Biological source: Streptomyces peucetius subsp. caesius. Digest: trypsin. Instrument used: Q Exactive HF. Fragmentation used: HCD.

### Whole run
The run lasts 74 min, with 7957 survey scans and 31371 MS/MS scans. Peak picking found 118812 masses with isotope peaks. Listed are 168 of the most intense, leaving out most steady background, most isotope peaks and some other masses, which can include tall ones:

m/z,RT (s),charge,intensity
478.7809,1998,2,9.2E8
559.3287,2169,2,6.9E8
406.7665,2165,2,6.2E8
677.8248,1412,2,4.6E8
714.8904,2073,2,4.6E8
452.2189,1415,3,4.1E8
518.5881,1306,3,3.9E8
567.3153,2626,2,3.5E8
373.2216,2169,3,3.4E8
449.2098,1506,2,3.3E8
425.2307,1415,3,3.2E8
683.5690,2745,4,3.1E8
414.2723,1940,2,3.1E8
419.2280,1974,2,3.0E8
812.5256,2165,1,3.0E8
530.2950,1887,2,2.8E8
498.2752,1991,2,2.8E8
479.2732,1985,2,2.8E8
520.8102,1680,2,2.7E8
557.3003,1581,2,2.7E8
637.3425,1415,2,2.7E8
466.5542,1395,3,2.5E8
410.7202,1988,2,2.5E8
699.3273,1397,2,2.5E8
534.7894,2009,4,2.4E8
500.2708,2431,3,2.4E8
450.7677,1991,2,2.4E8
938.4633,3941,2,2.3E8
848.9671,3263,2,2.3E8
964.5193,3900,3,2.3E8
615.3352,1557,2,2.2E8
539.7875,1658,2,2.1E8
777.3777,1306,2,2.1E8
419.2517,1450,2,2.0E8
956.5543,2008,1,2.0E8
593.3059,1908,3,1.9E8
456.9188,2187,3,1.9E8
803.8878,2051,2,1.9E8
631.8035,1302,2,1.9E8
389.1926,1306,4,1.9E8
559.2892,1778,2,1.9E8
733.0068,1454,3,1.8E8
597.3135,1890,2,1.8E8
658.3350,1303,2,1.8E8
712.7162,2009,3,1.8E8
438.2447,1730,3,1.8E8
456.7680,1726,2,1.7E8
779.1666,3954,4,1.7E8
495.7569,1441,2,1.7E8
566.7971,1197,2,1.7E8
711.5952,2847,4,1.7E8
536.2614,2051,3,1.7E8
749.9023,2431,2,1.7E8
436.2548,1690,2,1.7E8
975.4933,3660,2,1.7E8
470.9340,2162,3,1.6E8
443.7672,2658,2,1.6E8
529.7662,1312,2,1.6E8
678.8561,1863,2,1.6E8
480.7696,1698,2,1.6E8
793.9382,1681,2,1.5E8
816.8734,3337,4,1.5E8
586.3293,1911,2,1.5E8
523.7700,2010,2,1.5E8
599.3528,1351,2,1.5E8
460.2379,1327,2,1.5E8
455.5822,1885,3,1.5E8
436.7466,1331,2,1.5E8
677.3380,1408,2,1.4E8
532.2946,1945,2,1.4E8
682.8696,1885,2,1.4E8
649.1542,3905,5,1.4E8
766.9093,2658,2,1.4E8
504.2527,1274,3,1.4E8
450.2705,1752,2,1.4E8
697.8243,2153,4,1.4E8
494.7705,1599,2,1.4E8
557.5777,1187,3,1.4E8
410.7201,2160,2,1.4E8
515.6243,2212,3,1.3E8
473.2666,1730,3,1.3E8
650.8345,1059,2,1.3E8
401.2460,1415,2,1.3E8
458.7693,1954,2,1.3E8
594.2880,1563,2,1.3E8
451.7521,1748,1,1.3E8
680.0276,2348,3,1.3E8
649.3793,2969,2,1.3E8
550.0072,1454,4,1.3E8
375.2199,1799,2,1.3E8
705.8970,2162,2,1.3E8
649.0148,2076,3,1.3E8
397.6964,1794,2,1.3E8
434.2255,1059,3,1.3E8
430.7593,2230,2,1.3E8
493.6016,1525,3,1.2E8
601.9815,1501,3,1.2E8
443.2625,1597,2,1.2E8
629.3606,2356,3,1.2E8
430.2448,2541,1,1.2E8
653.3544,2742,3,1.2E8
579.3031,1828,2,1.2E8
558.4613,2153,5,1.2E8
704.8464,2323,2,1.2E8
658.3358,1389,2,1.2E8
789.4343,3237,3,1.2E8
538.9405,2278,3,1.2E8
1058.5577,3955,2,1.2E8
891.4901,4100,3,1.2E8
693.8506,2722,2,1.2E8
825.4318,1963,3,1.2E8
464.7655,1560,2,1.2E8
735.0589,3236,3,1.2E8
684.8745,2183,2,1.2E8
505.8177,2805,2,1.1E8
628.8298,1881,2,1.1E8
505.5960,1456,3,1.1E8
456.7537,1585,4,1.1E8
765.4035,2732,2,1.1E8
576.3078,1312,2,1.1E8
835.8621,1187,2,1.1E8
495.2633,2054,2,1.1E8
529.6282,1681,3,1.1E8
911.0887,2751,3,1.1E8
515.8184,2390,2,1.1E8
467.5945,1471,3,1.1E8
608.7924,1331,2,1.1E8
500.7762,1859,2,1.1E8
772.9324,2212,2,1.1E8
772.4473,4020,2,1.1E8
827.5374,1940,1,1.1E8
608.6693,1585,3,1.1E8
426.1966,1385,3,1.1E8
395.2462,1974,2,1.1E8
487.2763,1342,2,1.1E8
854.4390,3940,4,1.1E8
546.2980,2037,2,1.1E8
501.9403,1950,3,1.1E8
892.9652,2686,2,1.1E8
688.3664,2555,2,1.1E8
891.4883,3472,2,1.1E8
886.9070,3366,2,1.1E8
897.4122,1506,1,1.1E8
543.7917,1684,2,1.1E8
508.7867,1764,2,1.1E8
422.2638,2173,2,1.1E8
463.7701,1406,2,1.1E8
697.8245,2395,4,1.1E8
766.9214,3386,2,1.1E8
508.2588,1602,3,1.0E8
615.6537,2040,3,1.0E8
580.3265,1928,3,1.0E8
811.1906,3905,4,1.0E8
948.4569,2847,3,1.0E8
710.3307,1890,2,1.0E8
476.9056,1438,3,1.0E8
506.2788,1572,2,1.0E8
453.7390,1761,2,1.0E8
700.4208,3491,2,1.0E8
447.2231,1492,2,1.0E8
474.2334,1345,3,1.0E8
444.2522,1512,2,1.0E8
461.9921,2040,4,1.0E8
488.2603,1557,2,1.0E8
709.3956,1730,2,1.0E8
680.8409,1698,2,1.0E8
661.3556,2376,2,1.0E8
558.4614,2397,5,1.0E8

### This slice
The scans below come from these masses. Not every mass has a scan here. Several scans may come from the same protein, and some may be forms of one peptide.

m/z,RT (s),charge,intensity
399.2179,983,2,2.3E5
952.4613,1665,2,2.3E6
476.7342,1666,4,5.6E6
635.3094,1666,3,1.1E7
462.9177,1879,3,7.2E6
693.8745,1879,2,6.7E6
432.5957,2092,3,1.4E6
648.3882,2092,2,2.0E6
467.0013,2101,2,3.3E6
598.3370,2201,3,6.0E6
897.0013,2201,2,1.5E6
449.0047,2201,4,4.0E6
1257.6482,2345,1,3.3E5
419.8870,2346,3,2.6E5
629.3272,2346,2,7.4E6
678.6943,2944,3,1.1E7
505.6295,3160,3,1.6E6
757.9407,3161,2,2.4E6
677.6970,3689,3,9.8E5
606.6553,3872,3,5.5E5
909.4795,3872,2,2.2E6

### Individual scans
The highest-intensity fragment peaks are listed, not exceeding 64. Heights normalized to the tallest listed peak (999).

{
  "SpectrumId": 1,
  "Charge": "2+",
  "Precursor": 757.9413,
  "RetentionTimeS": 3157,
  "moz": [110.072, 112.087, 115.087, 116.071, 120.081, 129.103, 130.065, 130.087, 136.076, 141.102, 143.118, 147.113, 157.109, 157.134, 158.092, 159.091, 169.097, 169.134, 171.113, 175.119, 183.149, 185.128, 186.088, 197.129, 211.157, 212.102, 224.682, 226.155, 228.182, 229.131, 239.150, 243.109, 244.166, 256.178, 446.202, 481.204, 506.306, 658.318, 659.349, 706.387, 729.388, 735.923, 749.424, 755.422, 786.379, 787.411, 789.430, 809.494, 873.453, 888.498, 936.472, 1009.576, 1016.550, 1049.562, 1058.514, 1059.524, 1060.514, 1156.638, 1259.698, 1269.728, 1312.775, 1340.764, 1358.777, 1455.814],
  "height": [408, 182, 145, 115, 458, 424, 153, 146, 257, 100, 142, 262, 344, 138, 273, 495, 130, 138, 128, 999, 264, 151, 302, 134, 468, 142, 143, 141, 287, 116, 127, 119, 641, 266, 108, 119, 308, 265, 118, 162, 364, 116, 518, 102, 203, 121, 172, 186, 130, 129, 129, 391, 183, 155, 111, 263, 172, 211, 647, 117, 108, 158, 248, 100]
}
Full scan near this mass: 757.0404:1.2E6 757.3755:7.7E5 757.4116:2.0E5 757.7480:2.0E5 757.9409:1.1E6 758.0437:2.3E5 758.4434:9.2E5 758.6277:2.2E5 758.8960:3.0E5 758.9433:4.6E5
Fragment annotation:
- 175.119: y_1 +R
- 506.306: y_4 +FLA
- 706.387: y_6 +AE
- 936.472: y_8 +TE
- 1049.562: y_9 +I
- 1259.698: y_11 +PI
- 1358.777: y_12 +V
- 256.178: b_2 +RV
- 809.494: b_7
- 1009.576: b_9 +AE
- 1156.638: b_10 +F
- 1269.728: b_11 +L
- 1340.764: b_12 +A
- 157.109: y_1-H2O
- 158.092: y_1-NH3
- 229.131: y_2-NH3
- 239.150: b_2-NH3
- 228.182: a_2
- 749.424: p-NH3++
- 112.087: imm R-NH3
- 120.081: imm F
Peptide: RVPIITEAEFLAR (99%)
From: Rne/Rng family ribonuclease (OGH68_11815, A0ABY6I5J3)

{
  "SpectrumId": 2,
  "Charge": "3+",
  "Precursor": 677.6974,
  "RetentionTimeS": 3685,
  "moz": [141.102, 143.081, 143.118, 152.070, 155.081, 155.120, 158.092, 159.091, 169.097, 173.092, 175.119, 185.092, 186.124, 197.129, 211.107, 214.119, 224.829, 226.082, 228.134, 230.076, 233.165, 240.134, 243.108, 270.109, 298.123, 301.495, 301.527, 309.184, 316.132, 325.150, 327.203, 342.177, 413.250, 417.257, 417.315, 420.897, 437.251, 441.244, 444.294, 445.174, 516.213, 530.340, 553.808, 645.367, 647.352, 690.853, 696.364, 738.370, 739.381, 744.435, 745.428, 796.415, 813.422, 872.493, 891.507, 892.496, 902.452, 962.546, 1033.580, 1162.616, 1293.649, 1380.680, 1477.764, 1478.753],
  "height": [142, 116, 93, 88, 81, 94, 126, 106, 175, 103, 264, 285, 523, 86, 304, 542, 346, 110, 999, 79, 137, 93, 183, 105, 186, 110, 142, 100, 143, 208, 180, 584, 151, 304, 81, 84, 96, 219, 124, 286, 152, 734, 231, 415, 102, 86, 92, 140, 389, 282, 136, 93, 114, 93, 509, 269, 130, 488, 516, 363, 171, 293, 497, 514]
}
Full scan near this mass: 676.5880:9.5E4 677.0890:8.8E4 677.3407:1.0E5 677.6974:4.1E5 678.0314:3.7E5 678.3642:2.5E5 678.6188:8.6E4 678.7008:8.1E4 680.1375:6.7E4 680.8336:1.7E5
Fragment annotation:
- 175.119: y_1 +R
- 417.257: y_4 +GKG
- 530.340: y_5 +I
- 645.367: y_6 +D
- 744.435: y_7 +V
- 891.507: y_8 +F
- 962.546: y_9 +A
- 1033.580: y_10 +A
- 1162.616: y_11 +E
- 1293.649: y_12 +M
- 1380.680: y_13 +S
- 690.853: y_13++
- 1477.764: y_14 +P
- 739.381: y_14++
- 228.134: b_2 +VQ
- 342.177: b_3 +N
- 441.244: b_4 +V
- 158.092: y_1-NH3
- 437.251: y_8-H2O++
- 211.107: b_2-NH3
- 325.150: b_3-NH3
- 413.250: a_4
- 143.081: internal-AA
- 185.092: internal-PS
- 186.124: internal-GK
- 214.119: internal-NV
- 243.108: internal-QN
- 298.123: internal-PSM-H2O
- 316.132: internal-PSM
- 327.203: internal-NVL
- 445.174: internal-PSME
- 516.213: internal-PSMEA
Peptide: VQNVLPSMEAAFVDIGKGR (99%)
From: Rne/Rng family ribonuclease (OGH68_11815, A0ABY6I5J3)

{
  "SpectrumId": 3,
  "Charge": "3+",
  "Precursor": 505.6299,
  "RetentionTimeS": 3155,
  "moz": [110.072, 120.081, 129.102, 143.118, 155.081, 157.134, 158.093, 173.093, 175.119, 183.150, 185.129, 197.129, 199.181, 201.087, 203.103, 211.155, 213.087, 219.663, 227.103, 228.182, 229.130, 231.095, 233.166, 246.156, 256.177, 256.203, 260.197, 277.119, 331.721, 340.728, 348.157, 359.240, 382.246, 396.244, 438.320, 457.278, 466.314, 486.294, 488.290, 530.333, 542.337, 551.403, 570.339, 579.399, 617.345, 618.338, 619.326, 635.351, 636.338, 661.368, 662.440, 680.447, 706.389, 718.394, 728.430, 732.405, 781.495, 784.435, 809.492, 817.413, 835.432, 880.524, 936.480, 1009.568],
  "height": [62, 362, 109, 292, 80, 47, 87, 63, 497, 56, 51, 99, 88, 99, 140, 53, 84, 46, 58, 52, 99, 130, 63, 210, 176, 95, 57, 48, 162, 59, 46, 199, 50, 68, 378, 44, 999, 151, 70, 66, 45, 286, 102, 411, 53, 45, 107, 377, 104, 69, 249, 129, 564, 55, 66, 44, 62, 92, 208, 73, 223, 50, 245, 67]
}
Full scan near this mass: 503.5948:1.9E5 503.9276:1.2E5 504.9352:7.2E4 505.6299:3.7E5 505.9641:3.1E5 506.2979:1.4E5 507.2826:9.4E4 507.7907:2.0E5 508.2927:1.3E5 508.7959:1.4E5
The same neutral mass as scan 1, at another charge and at about the same time. Shared peaks include that scan's b_2, b_7, b_9, y_1, y_6 and y_8.
Fragment annotation:
- 175.119: y_1 +R
- 246.156: y_2 +A
- 359.240: y_3 +L
- 635.351: y_5 +EF
- 706.389: y_6 +A
- 835.432: y_7 +E
- 936.480: y_8 +T
- 256.177: b_2 +RV
- 466.314: b_4 +PI
- 579.399: b_5 +I
- 680.447: b_6 +T
- 340.728: b_6++
- 809.492: b_7 +E
- 880.524: b_8 +A
- 1009.568: b_9 +E
- 158.093: y_1-NH3
- 229.130: y_2-NH3
- 617.345: y_5-H2O
- 120.081: b_2-NH3++
- 662.440: b_6-H2O
- 331.721: b_6-H2O++
- 396.244: b_7-H2O++
- 228.182: a_2
- 438.320: a_4
- 551.403: a_5
- 781.495: a_7
- 157.134: internal-LA-CO
- 173.093: internal-EA-CO
- 185.129: internal-LA
- 197.129: internal-VP
- 201.087: internal-EA
- 277.119: internal-EF
- 348.157: internal-AEF
Peptide: RVPIITEAEFLAR (99%)
From: Rne/Rng family ribonuclease (OGH68_11815, A0ABY6I5J3)

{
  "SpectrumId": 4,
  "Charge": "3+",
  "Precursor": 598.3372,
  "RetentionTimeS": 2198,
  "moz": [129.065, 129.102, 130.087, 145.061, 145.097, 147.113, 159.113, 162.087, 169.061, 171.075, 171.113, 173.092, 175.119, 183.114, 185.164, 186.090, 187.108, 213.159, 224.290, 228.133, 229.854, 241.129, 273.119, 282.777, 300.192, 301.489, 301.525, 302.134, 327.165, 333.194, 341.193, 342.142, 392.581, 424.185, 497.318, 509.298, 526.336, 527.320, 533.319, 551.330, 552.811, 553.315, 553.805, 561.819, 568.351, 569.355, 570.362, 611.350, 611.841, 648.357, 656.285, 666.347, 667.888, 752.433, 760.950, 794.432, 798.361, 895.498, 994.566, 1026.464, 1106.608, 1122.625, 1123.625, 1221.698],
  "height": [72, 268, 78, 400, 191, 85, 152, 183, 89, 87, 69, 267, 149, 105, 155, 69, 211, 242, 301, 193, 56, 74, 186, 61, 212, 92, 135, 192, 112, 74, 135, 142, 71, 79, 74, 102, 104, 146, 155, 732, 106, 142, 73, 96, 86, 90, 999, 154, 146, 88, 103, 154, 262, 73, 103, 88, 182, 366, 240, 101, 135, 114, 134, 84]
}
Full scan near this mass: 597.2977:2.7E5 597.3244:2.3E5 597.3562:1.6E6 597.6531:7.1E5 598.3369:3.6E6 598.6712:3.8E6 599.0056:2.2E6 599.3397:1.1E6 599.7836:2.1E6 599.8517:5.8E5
Fragment annotation:
- 147.113: y_1 +K
- 341.193: y_3 +GH
- 551.330: y_5 +PI
- 895.498: y_8 +TKD
- 994.566: y_9 +V
- 1122.625: y_10 +Q
- 561.819: y_10++
- 1221.698: y_11 +V
- 611.350: y_11++
- 667.888: y_12++ +L
- 760.950: y_14++ +SV
- 145.061: b_2 +SG
- 273.119: b_3 +Q
- 129.102: y_1-H2O
- 130.087: y_1-NH3
- 552.811: y_10-H2O++
- 752.433: y_14-NH3++
- 342.142: b_4-H2O
- 300.192: internal-SVL
- 553.315: y_10-H2O++ 13C
- 1123.625: y_10 13C
Peptide: SGQSVLVQVTKDPIGHK (99%)
From: Rne/Rng family ribonuclease (OGH68_11815, A0ABY6I5J3)

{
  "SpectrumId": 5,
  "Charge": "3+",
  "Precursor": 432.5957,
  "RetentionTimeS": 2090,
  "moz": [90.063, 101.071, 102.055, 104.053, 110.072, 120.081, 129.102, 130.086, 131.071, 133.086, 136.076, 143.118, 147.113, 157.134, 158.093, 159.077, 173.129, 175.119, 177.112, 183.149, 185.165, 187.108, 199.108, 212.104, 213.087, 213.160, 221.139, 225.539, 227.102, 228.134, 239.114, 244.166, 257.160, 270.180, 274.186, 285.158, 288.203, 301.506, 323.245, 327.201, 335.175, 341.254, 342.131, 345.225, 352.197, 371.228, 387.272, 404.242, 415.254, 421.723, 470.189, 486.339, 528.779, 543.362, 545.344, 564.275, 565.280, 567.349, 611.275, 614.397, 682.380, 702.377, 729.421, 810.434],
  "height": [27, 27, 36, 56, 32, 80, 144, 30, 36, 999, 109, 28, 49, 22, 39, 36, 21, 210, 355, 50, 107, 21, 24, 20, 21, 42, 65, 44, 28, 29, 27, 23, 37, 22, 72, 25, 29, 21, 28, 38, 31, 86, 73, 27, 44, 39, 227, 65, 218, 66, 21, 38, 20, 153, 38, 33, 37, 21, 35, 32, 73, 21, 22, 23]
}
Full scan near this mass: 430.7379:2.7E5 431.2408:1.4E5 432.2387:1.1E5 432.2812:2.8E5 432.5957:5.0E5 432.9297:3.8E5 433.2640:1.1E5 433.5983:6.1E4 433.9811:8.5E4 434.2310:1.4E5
Fragment annotation:
- 175.119: y_1 +R
- 274.186: y_2 +V
- 387.272: y_3 +I
- 486.339: y_4 +V
- 543.362: y_5 +G
- 614.397: y_6 +A
- 729.421: y_7 +D
- 341.254: b_3 +KIV
- 567.349: b_5 +PE
- 682.380: b_6 +D
- 810.434: b_8 +AG
- 158.093: y_1-NH3
- 257.160: y_2-NH3
- 323.245: b_3-H2O
- 228.134: internal-AGV
- 270.180: internal-GVI
- 342.131: internal-PED
- 470.189: internal-PEDAG
- 102.055: imm E
Peptide: KIVPEDAGVIVR (99%)
From: Rne/Rng family ribonuclease (OGH68_11815, A0ABY6I5J3)

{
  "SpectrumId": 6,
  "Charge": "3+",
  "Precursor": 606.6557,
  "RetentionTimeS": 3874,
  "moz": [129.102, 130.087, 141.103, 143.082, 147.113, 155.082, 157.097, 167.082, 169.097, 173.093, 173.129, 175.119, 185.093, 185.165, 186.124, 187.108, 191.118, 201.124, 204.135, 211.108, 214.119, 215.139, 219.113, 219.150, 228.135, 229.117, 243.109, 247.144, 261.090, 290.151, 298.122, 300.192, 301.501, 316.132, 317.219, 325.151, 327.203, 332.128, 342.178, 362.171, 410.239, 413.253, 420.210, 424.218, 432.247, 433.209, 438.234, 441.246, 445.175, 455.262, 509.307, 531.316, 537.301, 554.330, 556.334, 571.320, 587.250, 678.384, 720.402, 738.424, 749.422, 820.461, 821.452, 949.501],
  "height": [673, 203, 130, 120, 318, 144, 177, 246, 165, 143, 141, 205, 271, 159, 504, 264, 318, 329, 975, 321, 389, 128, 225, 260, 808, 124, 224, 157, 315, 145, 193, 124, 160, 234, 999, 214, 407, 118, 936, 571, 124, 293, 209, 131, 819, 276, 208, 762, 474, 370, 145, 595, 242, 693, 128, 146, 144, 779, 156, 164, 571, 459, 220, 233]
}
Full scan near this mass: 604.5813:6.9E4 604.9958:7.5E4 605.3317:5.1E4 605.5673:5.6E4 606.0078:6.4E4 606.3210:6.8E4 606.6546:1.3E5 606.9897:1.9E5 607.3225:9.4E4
Compared with scan 2, this peptide measures about 213.13 Da lighter. Shared peaks include that scan's b_2, b_3 and b_4. Shifted by that mass: scan 2's y_4 to 204.135 (y_2 here), y_5 to 317.219 (y_3 here), y_6 to 432.247 (y_4 here), y_7 to 531.316 (y_5 here), y_8 to 678.384 (y_6 here).
Fragment annotation:
- 147.113: y_1 +K
- 204.135: y_2 +G
- 317.219: y_3 +I
- 432.247: y_4 +D
- 531.316: y_5 +V
- 678.384: y_6 +F
- 749.422: y_7 +A
- 820.461: y_8 +A
- 949.501: y_9 +E
- 228.135: b_2 +VQ
- 342.178: b_3 +N
- 441.246: b_4 +V
- 554.330: b_5 +L
- 738.424: b_7 +PS
- 129.102: y_1-H2O
- 130.087: y_1-NH3
- 186.124: y_2-H2O
- 187.108: y_2-NH3
- 300.192: y_3-NH3
- 211.108: b_2-NH3
- 325.151: b_3-NH3
- 424.218: b_4-NH3
- 537.301: b_5-NH3
- 720.402: b_7-H2O
- 413.253: a_4
- 143.082: internal-AA
- 157.097: internal-PS-CO
- 167.082: internal-PS-H2O
- 185.093: internal-PS
- 191.118: internal-AF-CO
- 201.124: internal-DI-CO
- 214.119: internal-NV
- 219.113: internal-AF
- 219.150: internal-FV-CO
- 229.117: internal-DI
- 243.109: internal-QN
- 247.144: internal-FV
- 261.090: internal-ME
- 290.151: internal-AAF
- 298.122: internal-PSM-H2O
- 316.132: internal-PSM
- 327.203: internal-NVL
- 332.128: internal-MEA
- 362.171: internal-FVD
- 433.209: internal-AFVD
- 445.175: internal-PSME
- 455.262: internal-QNVL
- 587.250: internal-PSMEAA
Peptide: VQNVLPSMEAAFVDIGK (99%)
From: Rne/Rng family ribonuclease (OGH68_11815, A0ABY6I5J3)

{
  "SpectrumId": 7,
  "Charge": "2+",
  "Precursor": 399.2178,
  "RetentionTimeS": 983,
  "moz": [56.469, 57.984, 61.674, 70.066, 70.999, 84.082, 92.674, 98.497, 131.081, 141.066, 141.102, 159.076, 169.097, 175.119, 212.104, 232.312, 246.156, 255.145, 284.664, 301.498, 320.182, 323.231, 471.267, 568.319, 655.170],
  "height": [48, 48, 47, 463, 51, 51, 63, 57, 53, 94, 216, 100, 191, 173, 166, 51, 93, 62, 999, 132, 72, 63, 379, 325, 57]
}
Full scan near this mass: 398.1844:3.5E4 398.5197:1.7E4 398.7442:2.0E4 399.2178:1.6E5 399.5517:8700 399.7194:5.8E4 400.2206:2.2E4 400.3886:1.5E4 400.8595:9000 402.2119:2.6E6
Fragment annotation:
- 175.119: y_1 +R
- 471.267: y_5
- 568.319: y_6 +P
- 284.664: y_6++
- 320.182: y_7++ +A
- 159.076: b_2 +AS
- 255.145: y_2-NH3
- 141.066: b_2-H2O
- 212.104: b_3-H2O
- 131.081: a_2
- 141.102: internal-AP-CO
- 169.097: internal-AP
- 70.066: imm P
Peptide: ASAPAGAPR (80%)
From: Rne/Rng family ribonuclease (OGH68_11815, A0ABY6I5J3), if the peptide is right

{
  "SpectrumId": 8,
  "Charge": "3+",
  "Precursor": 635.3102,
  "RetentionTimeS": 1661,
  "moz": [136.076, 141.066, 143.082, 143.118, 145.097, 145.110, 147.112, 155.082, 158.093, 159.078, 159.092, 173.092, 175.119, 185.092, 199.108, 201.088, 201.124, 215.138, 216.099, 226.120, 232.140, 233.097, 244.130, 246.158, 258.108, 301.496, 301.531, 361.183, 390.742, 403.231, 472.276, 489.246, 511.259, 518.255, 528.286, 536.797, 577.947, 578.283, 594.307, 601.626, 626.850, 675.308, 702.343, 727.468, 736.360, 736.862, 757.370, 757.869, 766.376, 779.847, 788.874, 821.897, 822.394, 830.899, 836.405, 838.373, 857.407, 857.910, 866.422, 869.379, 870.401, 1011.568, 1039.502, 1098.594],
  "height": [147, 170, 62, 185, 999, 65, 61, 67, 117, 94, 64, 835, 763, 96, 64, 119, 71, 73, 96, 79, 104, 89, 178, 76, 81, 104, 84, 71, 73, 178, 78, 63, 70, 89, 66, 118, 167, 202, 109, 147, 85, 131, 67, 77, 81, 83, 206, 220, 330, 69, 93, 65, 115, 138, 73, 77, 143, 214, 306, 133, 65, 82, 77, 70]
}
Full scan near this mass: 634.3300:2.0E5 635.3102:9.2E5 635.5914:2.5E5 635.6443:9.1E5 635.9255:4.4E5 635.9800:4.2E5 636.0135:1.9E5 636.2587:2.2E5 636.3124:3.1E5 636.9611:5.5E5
Fragment annotation:
- 175.119: y_1 +R
- 403.231: y_3 +VE
- 518.255: y_4 +D
- 472.276: y_7++ +LRR
- 536.797: y_8++ +E
- 594.307: y_9++ +D
- 702.343: y_11++ +SE
- 766.376: y_13++ +GA
- 830.899: y_14++ +E
- 866.422: y_15++ +A
- 577.947: y_15+++
- 601.626: y_16+++ +A
- 173.092: b_2 +TA
- 244.130: b_3 +A
- 158.093: y_1-NH3
- 528.286: y_8-NH3++
- 757.370: y_13-H2O++
- 757.869: y_13-NH3++
- 821.897: y_14-H2O++
- 822.394: y_14-NH3++
- 857.407: y_15-H2O++
- 857.910: y_15-NH3++
- 155.082: b_2-H2O
- 226.120: b_3-H2O
- 145.097: a_2
- 141.066: internal-AS-H2O
- 143.082: internal-AA
- 159.078: internal-AS
- 201.088: internal-AE
- 216.099: internal-GAS
- 258.108: internal-AEG
- 578.283: y_15+++ 13C
Peptide: TAAEGASEDELRRDVER (99%)
From: Rne/Rng family ribonuclease (OGH68_11815, A0ABY6I5J3)
Further peaks fit a co-eluting peptide: EMVAYGEGAADR, 2+, precursor 634.78. Ions: y_3 361.183, y_5 489.246, y_7 675.308, y_8 838.373

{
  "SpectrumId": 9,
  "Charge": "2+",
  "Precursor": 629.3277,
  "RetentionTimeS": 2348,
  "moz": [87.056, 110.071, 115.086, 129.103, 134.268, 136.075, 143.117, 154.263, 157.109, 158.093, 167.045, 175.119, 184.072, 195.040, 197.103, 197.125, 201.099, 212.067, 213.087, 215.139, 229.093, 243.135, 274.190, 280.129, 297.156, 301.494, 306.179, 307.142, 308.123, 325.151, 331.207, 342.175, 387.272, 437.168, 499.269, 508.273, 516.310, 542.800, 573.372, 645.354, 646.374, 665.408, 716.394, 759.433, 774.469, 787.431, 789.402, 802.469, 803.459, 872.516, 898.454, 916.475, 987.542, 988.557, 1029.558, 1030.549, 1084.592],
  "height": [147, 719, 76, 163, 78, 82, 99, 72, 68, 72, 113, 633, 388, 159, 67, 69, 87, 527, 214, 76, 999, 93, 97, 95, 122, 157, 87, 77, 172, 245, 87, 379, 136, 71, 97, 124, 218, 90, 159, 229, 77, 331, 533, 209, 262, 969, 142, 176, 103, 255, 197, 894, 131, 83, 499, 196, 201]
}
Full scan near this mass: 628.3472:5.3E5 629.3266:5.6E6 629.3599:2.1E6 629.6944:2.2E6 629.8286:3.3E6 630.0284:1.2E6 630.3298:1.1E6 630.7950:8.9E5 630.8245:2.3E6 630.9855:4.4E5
Fragment annotation:
- 175.119: y_1 +R
- 274.190: y_2 +V
- 387.272: y_3 +I
- 516.310: y_4 +E
- 645.354: y_5 +E
- 716.394: y_6 +A
- 787.431: y_7 +A
- 916.475: y_8 +E
- 1029.558: y_9 +L
- 229.093: b_2 +NN
- 342.175: b_3 +L
- 157.109: y_1-H2O
- 158.093: y_1-NH3
- 212.067: b_2-NH3
- 325.151: b_3-NH3
- 87.056: a_1
- 201.099: a_2
- 215.139: internal-LE-CO
- 243.135: internal-LE
Peptide: NNLEAAEEIVR (99%)
From: Rne/Rng family ribonuclease (OGH68_11815, A0ABY6I5J3)
Further peaks fit a co-eluting peptide: RPVVVNHPDLGETIAIR, 3+, precursor 629.36. Ions: y_5 573.372, b_6 665.408, y_7 759.433, b_7 802.469, y_8 872.516, y_9 987.542

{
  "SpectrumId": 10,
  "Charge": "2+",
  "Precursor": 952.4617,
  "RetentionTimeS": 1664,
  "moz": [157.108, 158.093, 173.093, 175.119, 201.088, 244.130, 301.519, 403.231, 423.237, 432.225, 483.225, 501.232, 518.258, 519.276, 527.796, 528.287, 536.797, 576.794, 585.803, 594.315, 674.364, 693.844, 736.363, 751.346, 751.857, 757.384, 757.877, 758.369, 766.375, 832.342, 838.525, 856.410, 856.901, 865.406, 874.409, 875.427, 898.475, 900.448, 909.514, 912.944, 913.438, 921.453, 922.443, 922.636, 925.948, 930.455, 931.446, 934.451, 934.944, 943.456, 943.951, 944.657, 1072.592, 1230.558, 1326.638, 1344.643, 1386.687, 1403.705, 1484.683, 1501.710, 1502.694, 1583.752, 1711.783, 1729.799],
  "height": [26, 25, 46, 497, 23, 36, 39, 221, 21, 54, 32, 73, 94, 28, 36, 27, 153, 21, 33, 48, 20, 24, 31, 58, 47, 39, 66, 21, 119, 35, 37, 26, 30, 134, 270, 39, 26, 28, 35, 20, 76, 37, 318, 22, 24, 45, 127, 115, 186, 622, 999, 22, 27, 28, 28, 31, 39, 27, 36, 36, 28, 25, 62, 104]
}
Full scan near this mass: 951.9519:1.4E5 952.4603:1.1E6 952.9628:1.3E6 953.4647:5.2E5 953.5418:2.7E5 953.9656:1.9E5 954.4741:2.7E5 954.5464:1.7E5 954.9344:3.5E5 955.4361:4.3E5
The same neutral mass as scan 8, at another charge and at about the same time. The peaks in common include scan 8's b_2, b_3, y_1, y_3, y_4, y_8++, y_9++ and y_13++.
Fragment annotation:
- 175.119: y_1 +R
- 403.231: y_3 +VE
- 518.258: y_4 +D
- 674.364: y_5 +R
- 1072.592: y_8 +ELR
- 536.797: y_8++
- 594.315: y_9++ +D
- 1403.705: y_11 +SE
- 766.375: y_13++ +GA
- 173.093: b_2 +TA
- 244.130: b_3 +A
- 501.232: b_6 +EGA
- 832.342: b_9 +SED
- 1230.558: b_12 +ELR
- 1386.687: b_13 +R
- 693.844: b_13++
- 1501.710: b_14 +D
- 751.346: b_14++
- 1729.799: b_16 +VE
- 865.406: b_16++
- 157.108: y_1-H2O
- 158.093: y_1-NH3
- 527.796: y_8-H2O++
- 528.287: y_8-NH3++
- 585.803: y_9-NH3++
- 757.384: y_13-H2O++
- 757.877: y_13-NH3++
- 483.225: b_6-H2O
- 1484.683: b_14-NH3
- 1583.752: b_15-NH3
- 1711.783: b_16-H2O
- 856.410: b_16-H2O++
- 856.901: b_16-NH3++
- 943.456: p-H2O++
- 943.951: p-NH3++
- 201.088: internal-AE
Peptide: TAAEGASEDELRRDVER (99%)
From: Rne/Rng family ribonuclease (OGH68_11815, A0ABY6I5J3)

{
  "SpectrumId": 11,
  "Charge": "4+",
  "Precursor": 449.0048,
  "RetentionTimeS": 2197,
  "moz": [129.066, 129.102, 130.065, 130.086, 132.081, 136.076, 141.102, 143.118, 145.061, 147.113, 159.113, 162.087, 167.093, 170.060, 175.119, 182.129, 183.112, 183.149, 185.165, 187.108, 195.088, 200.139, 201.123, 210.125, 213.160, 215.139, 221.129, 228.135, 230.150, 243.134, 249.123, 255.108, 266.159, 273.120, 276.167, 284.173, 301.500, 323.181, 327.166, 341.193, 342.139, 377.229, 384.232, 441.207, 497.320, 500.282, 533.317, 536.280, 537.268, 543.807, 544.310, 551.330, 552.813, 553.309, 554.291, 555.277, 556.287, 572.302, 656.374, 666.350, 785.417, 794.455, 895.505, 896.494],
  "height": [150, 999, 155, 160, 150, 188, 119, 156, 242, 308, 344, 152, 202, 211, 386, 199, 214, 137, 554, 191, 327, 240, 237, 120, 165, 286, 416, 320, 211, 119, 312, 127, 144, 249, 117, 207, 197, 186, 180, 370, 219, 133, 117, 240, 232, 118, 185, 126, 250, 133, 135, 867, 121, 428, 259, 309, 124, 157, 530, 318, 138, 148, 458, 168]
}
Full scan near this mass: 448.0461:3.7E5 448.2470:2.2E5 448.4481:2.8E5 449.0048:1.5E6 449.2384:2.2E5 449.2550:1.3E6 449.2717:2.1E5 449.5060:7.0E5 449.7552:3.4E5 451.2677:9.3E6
Same neutral mass as scan 4, in a different charge state and at about the same time. The peaks in common include scan 4's b_2, b_3, y_1, y_3, y_5 and y_8.
Fragment annotation:
- 147.113: y_1 +K
- 284.173: y_2 +H
- 341.193: y_3 +G
- 551.330: y_5 +PI
- 276.167: y_5++
- 666.350: y_6 +D
- 794.455: y_7 +K
- 895.505: y_8 +T
- 145.061: b_2 +SG
- 273.120: b_3 +Q
- 572.302: b_6 +SVL
- 129.102: y_1-H2O
- 130.086: y_1-NH3
- 266.159: y_2-H2O
- 323.181: y_3-H2O
- 552.813: y_10-H2O++
- 553.309: y_10-NH3++
- 255.108: b_3-H2O
- 342.139: b_4-H2O
- 441.207: b_5-H2O
- 554.291: b_6-H2O
- 555.277: b_6-NH3
- 544.310: a_6
Peptide: SGQSVLVQVTKDPIGHK (99%)
From: Rne/Rng family ribonuclease (OGH68_11815, A0ABY6I5J3)

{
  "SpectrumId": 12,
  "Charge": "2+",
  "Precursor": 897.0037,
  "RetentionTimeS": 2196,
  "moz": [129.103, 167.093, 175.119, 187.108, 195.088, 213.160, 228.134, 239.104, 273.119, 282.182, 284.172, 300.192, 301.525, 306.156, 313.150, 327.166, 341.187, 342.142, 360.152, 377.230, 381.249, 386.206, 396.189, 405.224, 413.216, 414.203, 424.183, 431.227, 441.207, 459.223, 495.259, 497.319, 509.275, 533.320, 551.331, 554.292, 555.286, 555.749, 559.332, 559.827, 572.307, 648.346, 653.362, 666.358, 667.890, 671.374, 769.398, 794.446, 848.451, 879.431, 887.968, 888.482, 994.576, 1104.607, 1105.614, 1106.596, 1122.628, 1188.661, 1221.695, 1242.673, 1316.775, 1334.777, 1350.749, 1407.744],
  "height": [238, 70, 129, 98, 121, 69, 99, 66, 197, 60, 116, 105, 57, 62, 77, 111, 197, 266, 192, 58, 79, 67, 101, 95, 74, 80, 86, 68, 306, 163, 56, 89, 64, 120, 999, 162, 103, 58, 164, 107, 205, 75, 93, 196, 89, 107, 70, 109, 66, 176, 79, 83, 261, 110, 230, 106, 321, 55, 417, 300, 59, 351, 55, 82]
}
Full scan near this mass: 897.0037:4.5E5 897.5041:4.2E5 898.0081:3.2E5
The same neutral mass as scan 11, in a different charge state and at about the same time. The peaks in common include scan 11's b_3, b_6, y_2, y_3, y_5, y_6 and y_7.
Fragment annotation:
- 284.172: y_2 +HK
- 341.187: y_3 +G
- 551.331: y_5 +PI
- 666.358: y_6 +D
- 794.446: y_7 +K
- 994.576: y_9 +VT
- 1122.628: y_10 +Q
- 1221.695: y_11 +V
- 1334.777: y_12 +L
- 667.890: y_12++
- 273.119: b_3 +SGQ
- 360.152: b_4 +S
- 459.223: b_5 +V
- 572.307: b_6 +L
- 671.374: b_7 +V
- 1242.673: b_12
- 129.103: y_1-H2O
- 648.346: y_6-H2O
- 1104.607: y_10-H2O
- 1105.614: y_10-NH3
- 1316.775: y_12-H2O
- 342.142: b_4-H2O
- 441.207: b_5-H2O
- 554.292: b_6-H2O
- 555.286: b_6-NH3
- 653.362: b_7-H2O
- 431.227: a_5
- 888.482: p-NH3++
- 167.093: internal-GH-CO
- 187.108: internal-SV
- 195.088: internal-GH
- 213.160: internal-VL
- 228.134: internal-VQ
- 282.182: internal-SVL-H2O
- 300.192: internal-SVL
- 405.224: internal-PIGH
Peptide: SGQSVLVQVTKDPIGHK (99%)
From: Rne/Rng family ribonuclease (OGH68_11815, A0ABY6I5J3)

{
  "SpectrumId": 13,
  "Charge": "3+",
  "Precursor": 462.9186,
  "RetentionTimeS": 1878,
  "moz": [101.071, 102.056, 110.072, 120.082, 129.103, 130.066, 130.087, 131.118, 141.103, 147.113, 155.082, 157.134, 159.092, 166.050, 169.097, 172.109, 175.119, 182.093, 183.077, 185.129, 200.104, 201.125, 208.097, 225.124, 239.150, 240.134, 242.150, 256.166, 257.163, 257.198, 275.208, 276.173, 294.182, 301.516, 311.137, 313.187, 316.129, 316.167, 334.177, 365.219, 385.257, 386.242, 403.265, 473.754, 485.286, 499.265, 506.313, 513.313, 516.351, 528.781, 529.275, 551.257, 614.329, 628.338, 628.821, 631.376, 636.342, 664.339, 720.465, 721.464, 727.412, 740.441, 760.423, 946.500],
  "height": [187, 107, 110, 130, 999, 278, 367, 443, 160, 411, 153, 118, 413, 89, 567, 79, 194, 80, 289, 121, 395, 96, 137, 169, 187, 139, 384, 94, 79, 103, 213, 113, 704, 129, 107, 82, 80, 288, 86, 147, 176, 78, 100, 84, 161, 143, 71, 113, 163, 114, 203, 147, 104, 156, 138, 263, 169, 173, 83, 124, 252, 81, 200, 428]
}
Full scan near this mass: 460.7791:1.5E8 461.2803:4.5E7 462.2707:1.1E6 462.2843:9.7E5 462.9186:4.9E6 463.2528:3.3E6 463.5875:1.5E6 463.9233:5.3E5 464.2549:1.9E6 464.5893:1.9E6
Fragment annotation:
- 147.113: y_1 +K
- 275.208: y_2 +K
- 403.265: y_3 +Q
- 516.351: y_4 +I
- 631.376: y_5 +D
- 760.423: y_6 +E
- 946.500: y_7 +W
- 473.754: y_7++
- 242.150: b_2 +LQ
- 313.187: b_3 +A
- 129.103: y_1-H2O
- 130.087: y_1-NH3
- 257.198: y_2-H2O
- 385.257: y_3-H2O
- 386.242: y_3-NH3
- 528.781: y_8-H2O++
- 529.275: y_8-NH3++
- 628.821: y_10-NH3++
- 225.124: b_2-NH3
- 101.071: imm Q
- 102.056: imm E
- 159.092: imm W
Peptide: LQAQWEDIQKK (99%)
From: Rne/Rng family ribonuclease (OGH68_11815, A0ABY6I5J3)

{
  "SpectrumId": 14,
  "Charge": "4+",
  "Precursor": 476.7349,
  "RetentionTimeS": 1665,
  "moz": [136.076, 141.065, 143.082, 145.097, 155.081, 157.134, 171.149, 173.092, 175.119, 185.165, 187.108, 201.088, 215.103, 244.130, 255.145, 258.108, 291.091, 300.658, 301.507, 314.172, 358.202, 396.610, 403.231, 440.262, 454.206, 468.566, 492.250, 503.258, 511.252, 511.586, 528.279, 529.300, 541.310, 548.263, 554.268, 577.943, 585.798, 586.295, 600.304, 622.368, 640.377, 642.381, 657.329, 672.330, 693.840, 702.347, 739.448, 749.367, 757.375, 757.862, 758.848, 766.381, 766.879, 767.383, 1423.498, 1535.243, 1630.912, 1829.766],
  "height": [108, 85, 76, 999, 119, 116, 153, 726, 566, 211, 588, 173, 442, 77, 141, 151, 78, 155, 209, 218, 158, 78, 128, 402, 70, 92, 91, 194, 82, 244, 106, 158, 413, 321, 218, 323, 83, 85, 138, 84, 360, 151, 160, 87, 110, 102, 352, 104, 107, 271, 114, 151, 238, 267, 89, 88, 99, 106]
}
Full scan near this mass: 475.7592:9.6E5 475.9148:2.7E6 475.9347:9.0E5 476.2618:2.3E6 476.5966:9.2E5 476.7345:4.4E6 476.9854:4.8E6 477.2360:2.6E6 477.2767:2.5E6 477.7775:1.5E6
Same neutral mass as scan 10, at another charge and at about the same time. Shared peaks include that scan's b_2, b_3, b_13++, y_1, y_3 and y_13++.
Fragment annotation:
- 175.119: y_1 +R
- 403.231: y_3 +VE
- 358.202: y_8+++
- 702.347: y_11++ +SED
- 468.566: y_11+++
- 492.250: y_12+++ +A
- 766.381: y_13++ +G
- 511.252: y_13+++
- 554.268: y_14+++ +E
- 577.943: y_15+++ +A
- 173.092: b_2 +TA
- 244.130: b_3 +A
- 693.840: b_13++
- 657.329: y_5-NH3
- 528.279: y_8-NH3++
- 585.798: y_9-NH3++
- 757.375: y_13-H2O++
- 757.862: y_13-NH3++
- 155.081: b_2-H2O
- 145.097: a_2
- 258.108: internal-AEG
- 586.295: y_9-NH3++ 13C
- 766.879: y_13++ 13C
- 767.383: y_13++ 13C2
Peptide: TAAEGASEDELRRDVER (99%)
From: Rne/Rng family ribonuclease (OGH68_11815, A0ABY6I5J3)
Further peaks fit a co-eluting peptide: DVVVTPAPR, 2+, precursor 477.28. Ions: b_2 215.103, b_3 314.172, y_4 440.262, y_5 541.310, y_6 640.377, y_7 739.448

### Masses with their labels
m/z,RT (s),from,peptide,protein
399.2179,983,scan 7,ASAPAGAPR (uncertain),"Rne/Rng family ribonuclease (A0ABY6I5J3), if the peptide is right"
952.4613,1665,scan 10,TAAEGASEDELRRDVER,Rne/Rng family ribonuclease (A0ABY6I5J3)
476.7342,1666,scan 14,TAAEGASEDELRRDVER,Rne/Rng family ribonuclease (A0ABY6I5J3)
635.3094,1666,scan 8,TAAEGASEDELRRDVER,Rne/Rng family ribonuclease (A0ABY6I5J3)
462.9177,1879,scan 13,LQAQWEDIQKK,Rne/Rng family ribonuclease (A0ABY6I5J3)
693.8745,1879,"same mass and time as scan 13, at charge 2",LQAQWEDIQKK,Rne/Rng family ribonuclease (A0ABY6I5J3)
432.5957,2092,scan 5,KIVPEDAGVIVR,Rne/Rng family ribonuclease (A0ABY6I5J3)
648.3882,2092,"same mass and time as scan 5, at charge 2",KIVPEDAGVIVR,Rne/Rng family ribonuclease (A0ABY6I5J3)
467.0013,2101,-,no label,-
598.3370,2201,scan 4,SGQSVLVQVTKDPIGHK,Rne/Rng family ribonuclease (A0ABY6I5J3)
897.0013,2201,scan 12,SGQSVLVQVTKDPIGHK,Rne/Rng family ribonuclease (A0ABY6I5J3)
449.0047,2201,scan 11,SGQSVLVQVTKDPIGHK,Rne/Rng family ribonuclease (A0ABY6I5J3)
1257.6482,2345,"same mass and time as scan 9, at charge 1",NNLEAAEEIVR,Rne/Rng family ribonuclease (A0ABY6I5J3)
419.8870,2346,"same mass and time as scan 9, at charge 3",NNLEAAEEIVR,Rne/Rng family ribonuclease (A0ABY6I5J3)
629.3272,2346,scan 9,NNLEAAEEIVR,Rne/Rng family ribonuclease (A0ABY6I5J3)
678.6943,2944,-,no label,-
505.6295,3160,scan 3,RVPIITEAEFLAR,Rne/Rng family ribonuclease (A0ABY6I5J3)
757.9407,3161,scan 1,RVPIITEAEFLAR,Rne/Rng family ribonuclease (A0ABY6I5J3)
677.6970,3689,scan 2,VQNVLPSMEAAFVDIGKGR,Rne/Rng family ribonuclease (A0ABY6I5J3)
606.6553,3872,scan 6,VQNVLPSMEAAFVDIGK,Rne/Rng family ribonuclease (A0ABY6I5J3)
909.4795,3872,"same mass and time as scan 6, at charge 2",VQNVLPSMEAAFVDIGK,Rne/Rng family ribonuclease (A0ABY6I5J3)

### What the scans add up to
- Scans 1, 2, 3, 4, 5, 6, 8, 9, 10, 11, 12, 13 and 14: 8 peptides of Rne/Rng family ribonuclease (OGH68_11815, A0ABY6I5J3). These scans cover residues 649-661, 710-728, 757-773, 817-856 and 981-991 of its 1395 residues. Scan 7 may belong here too.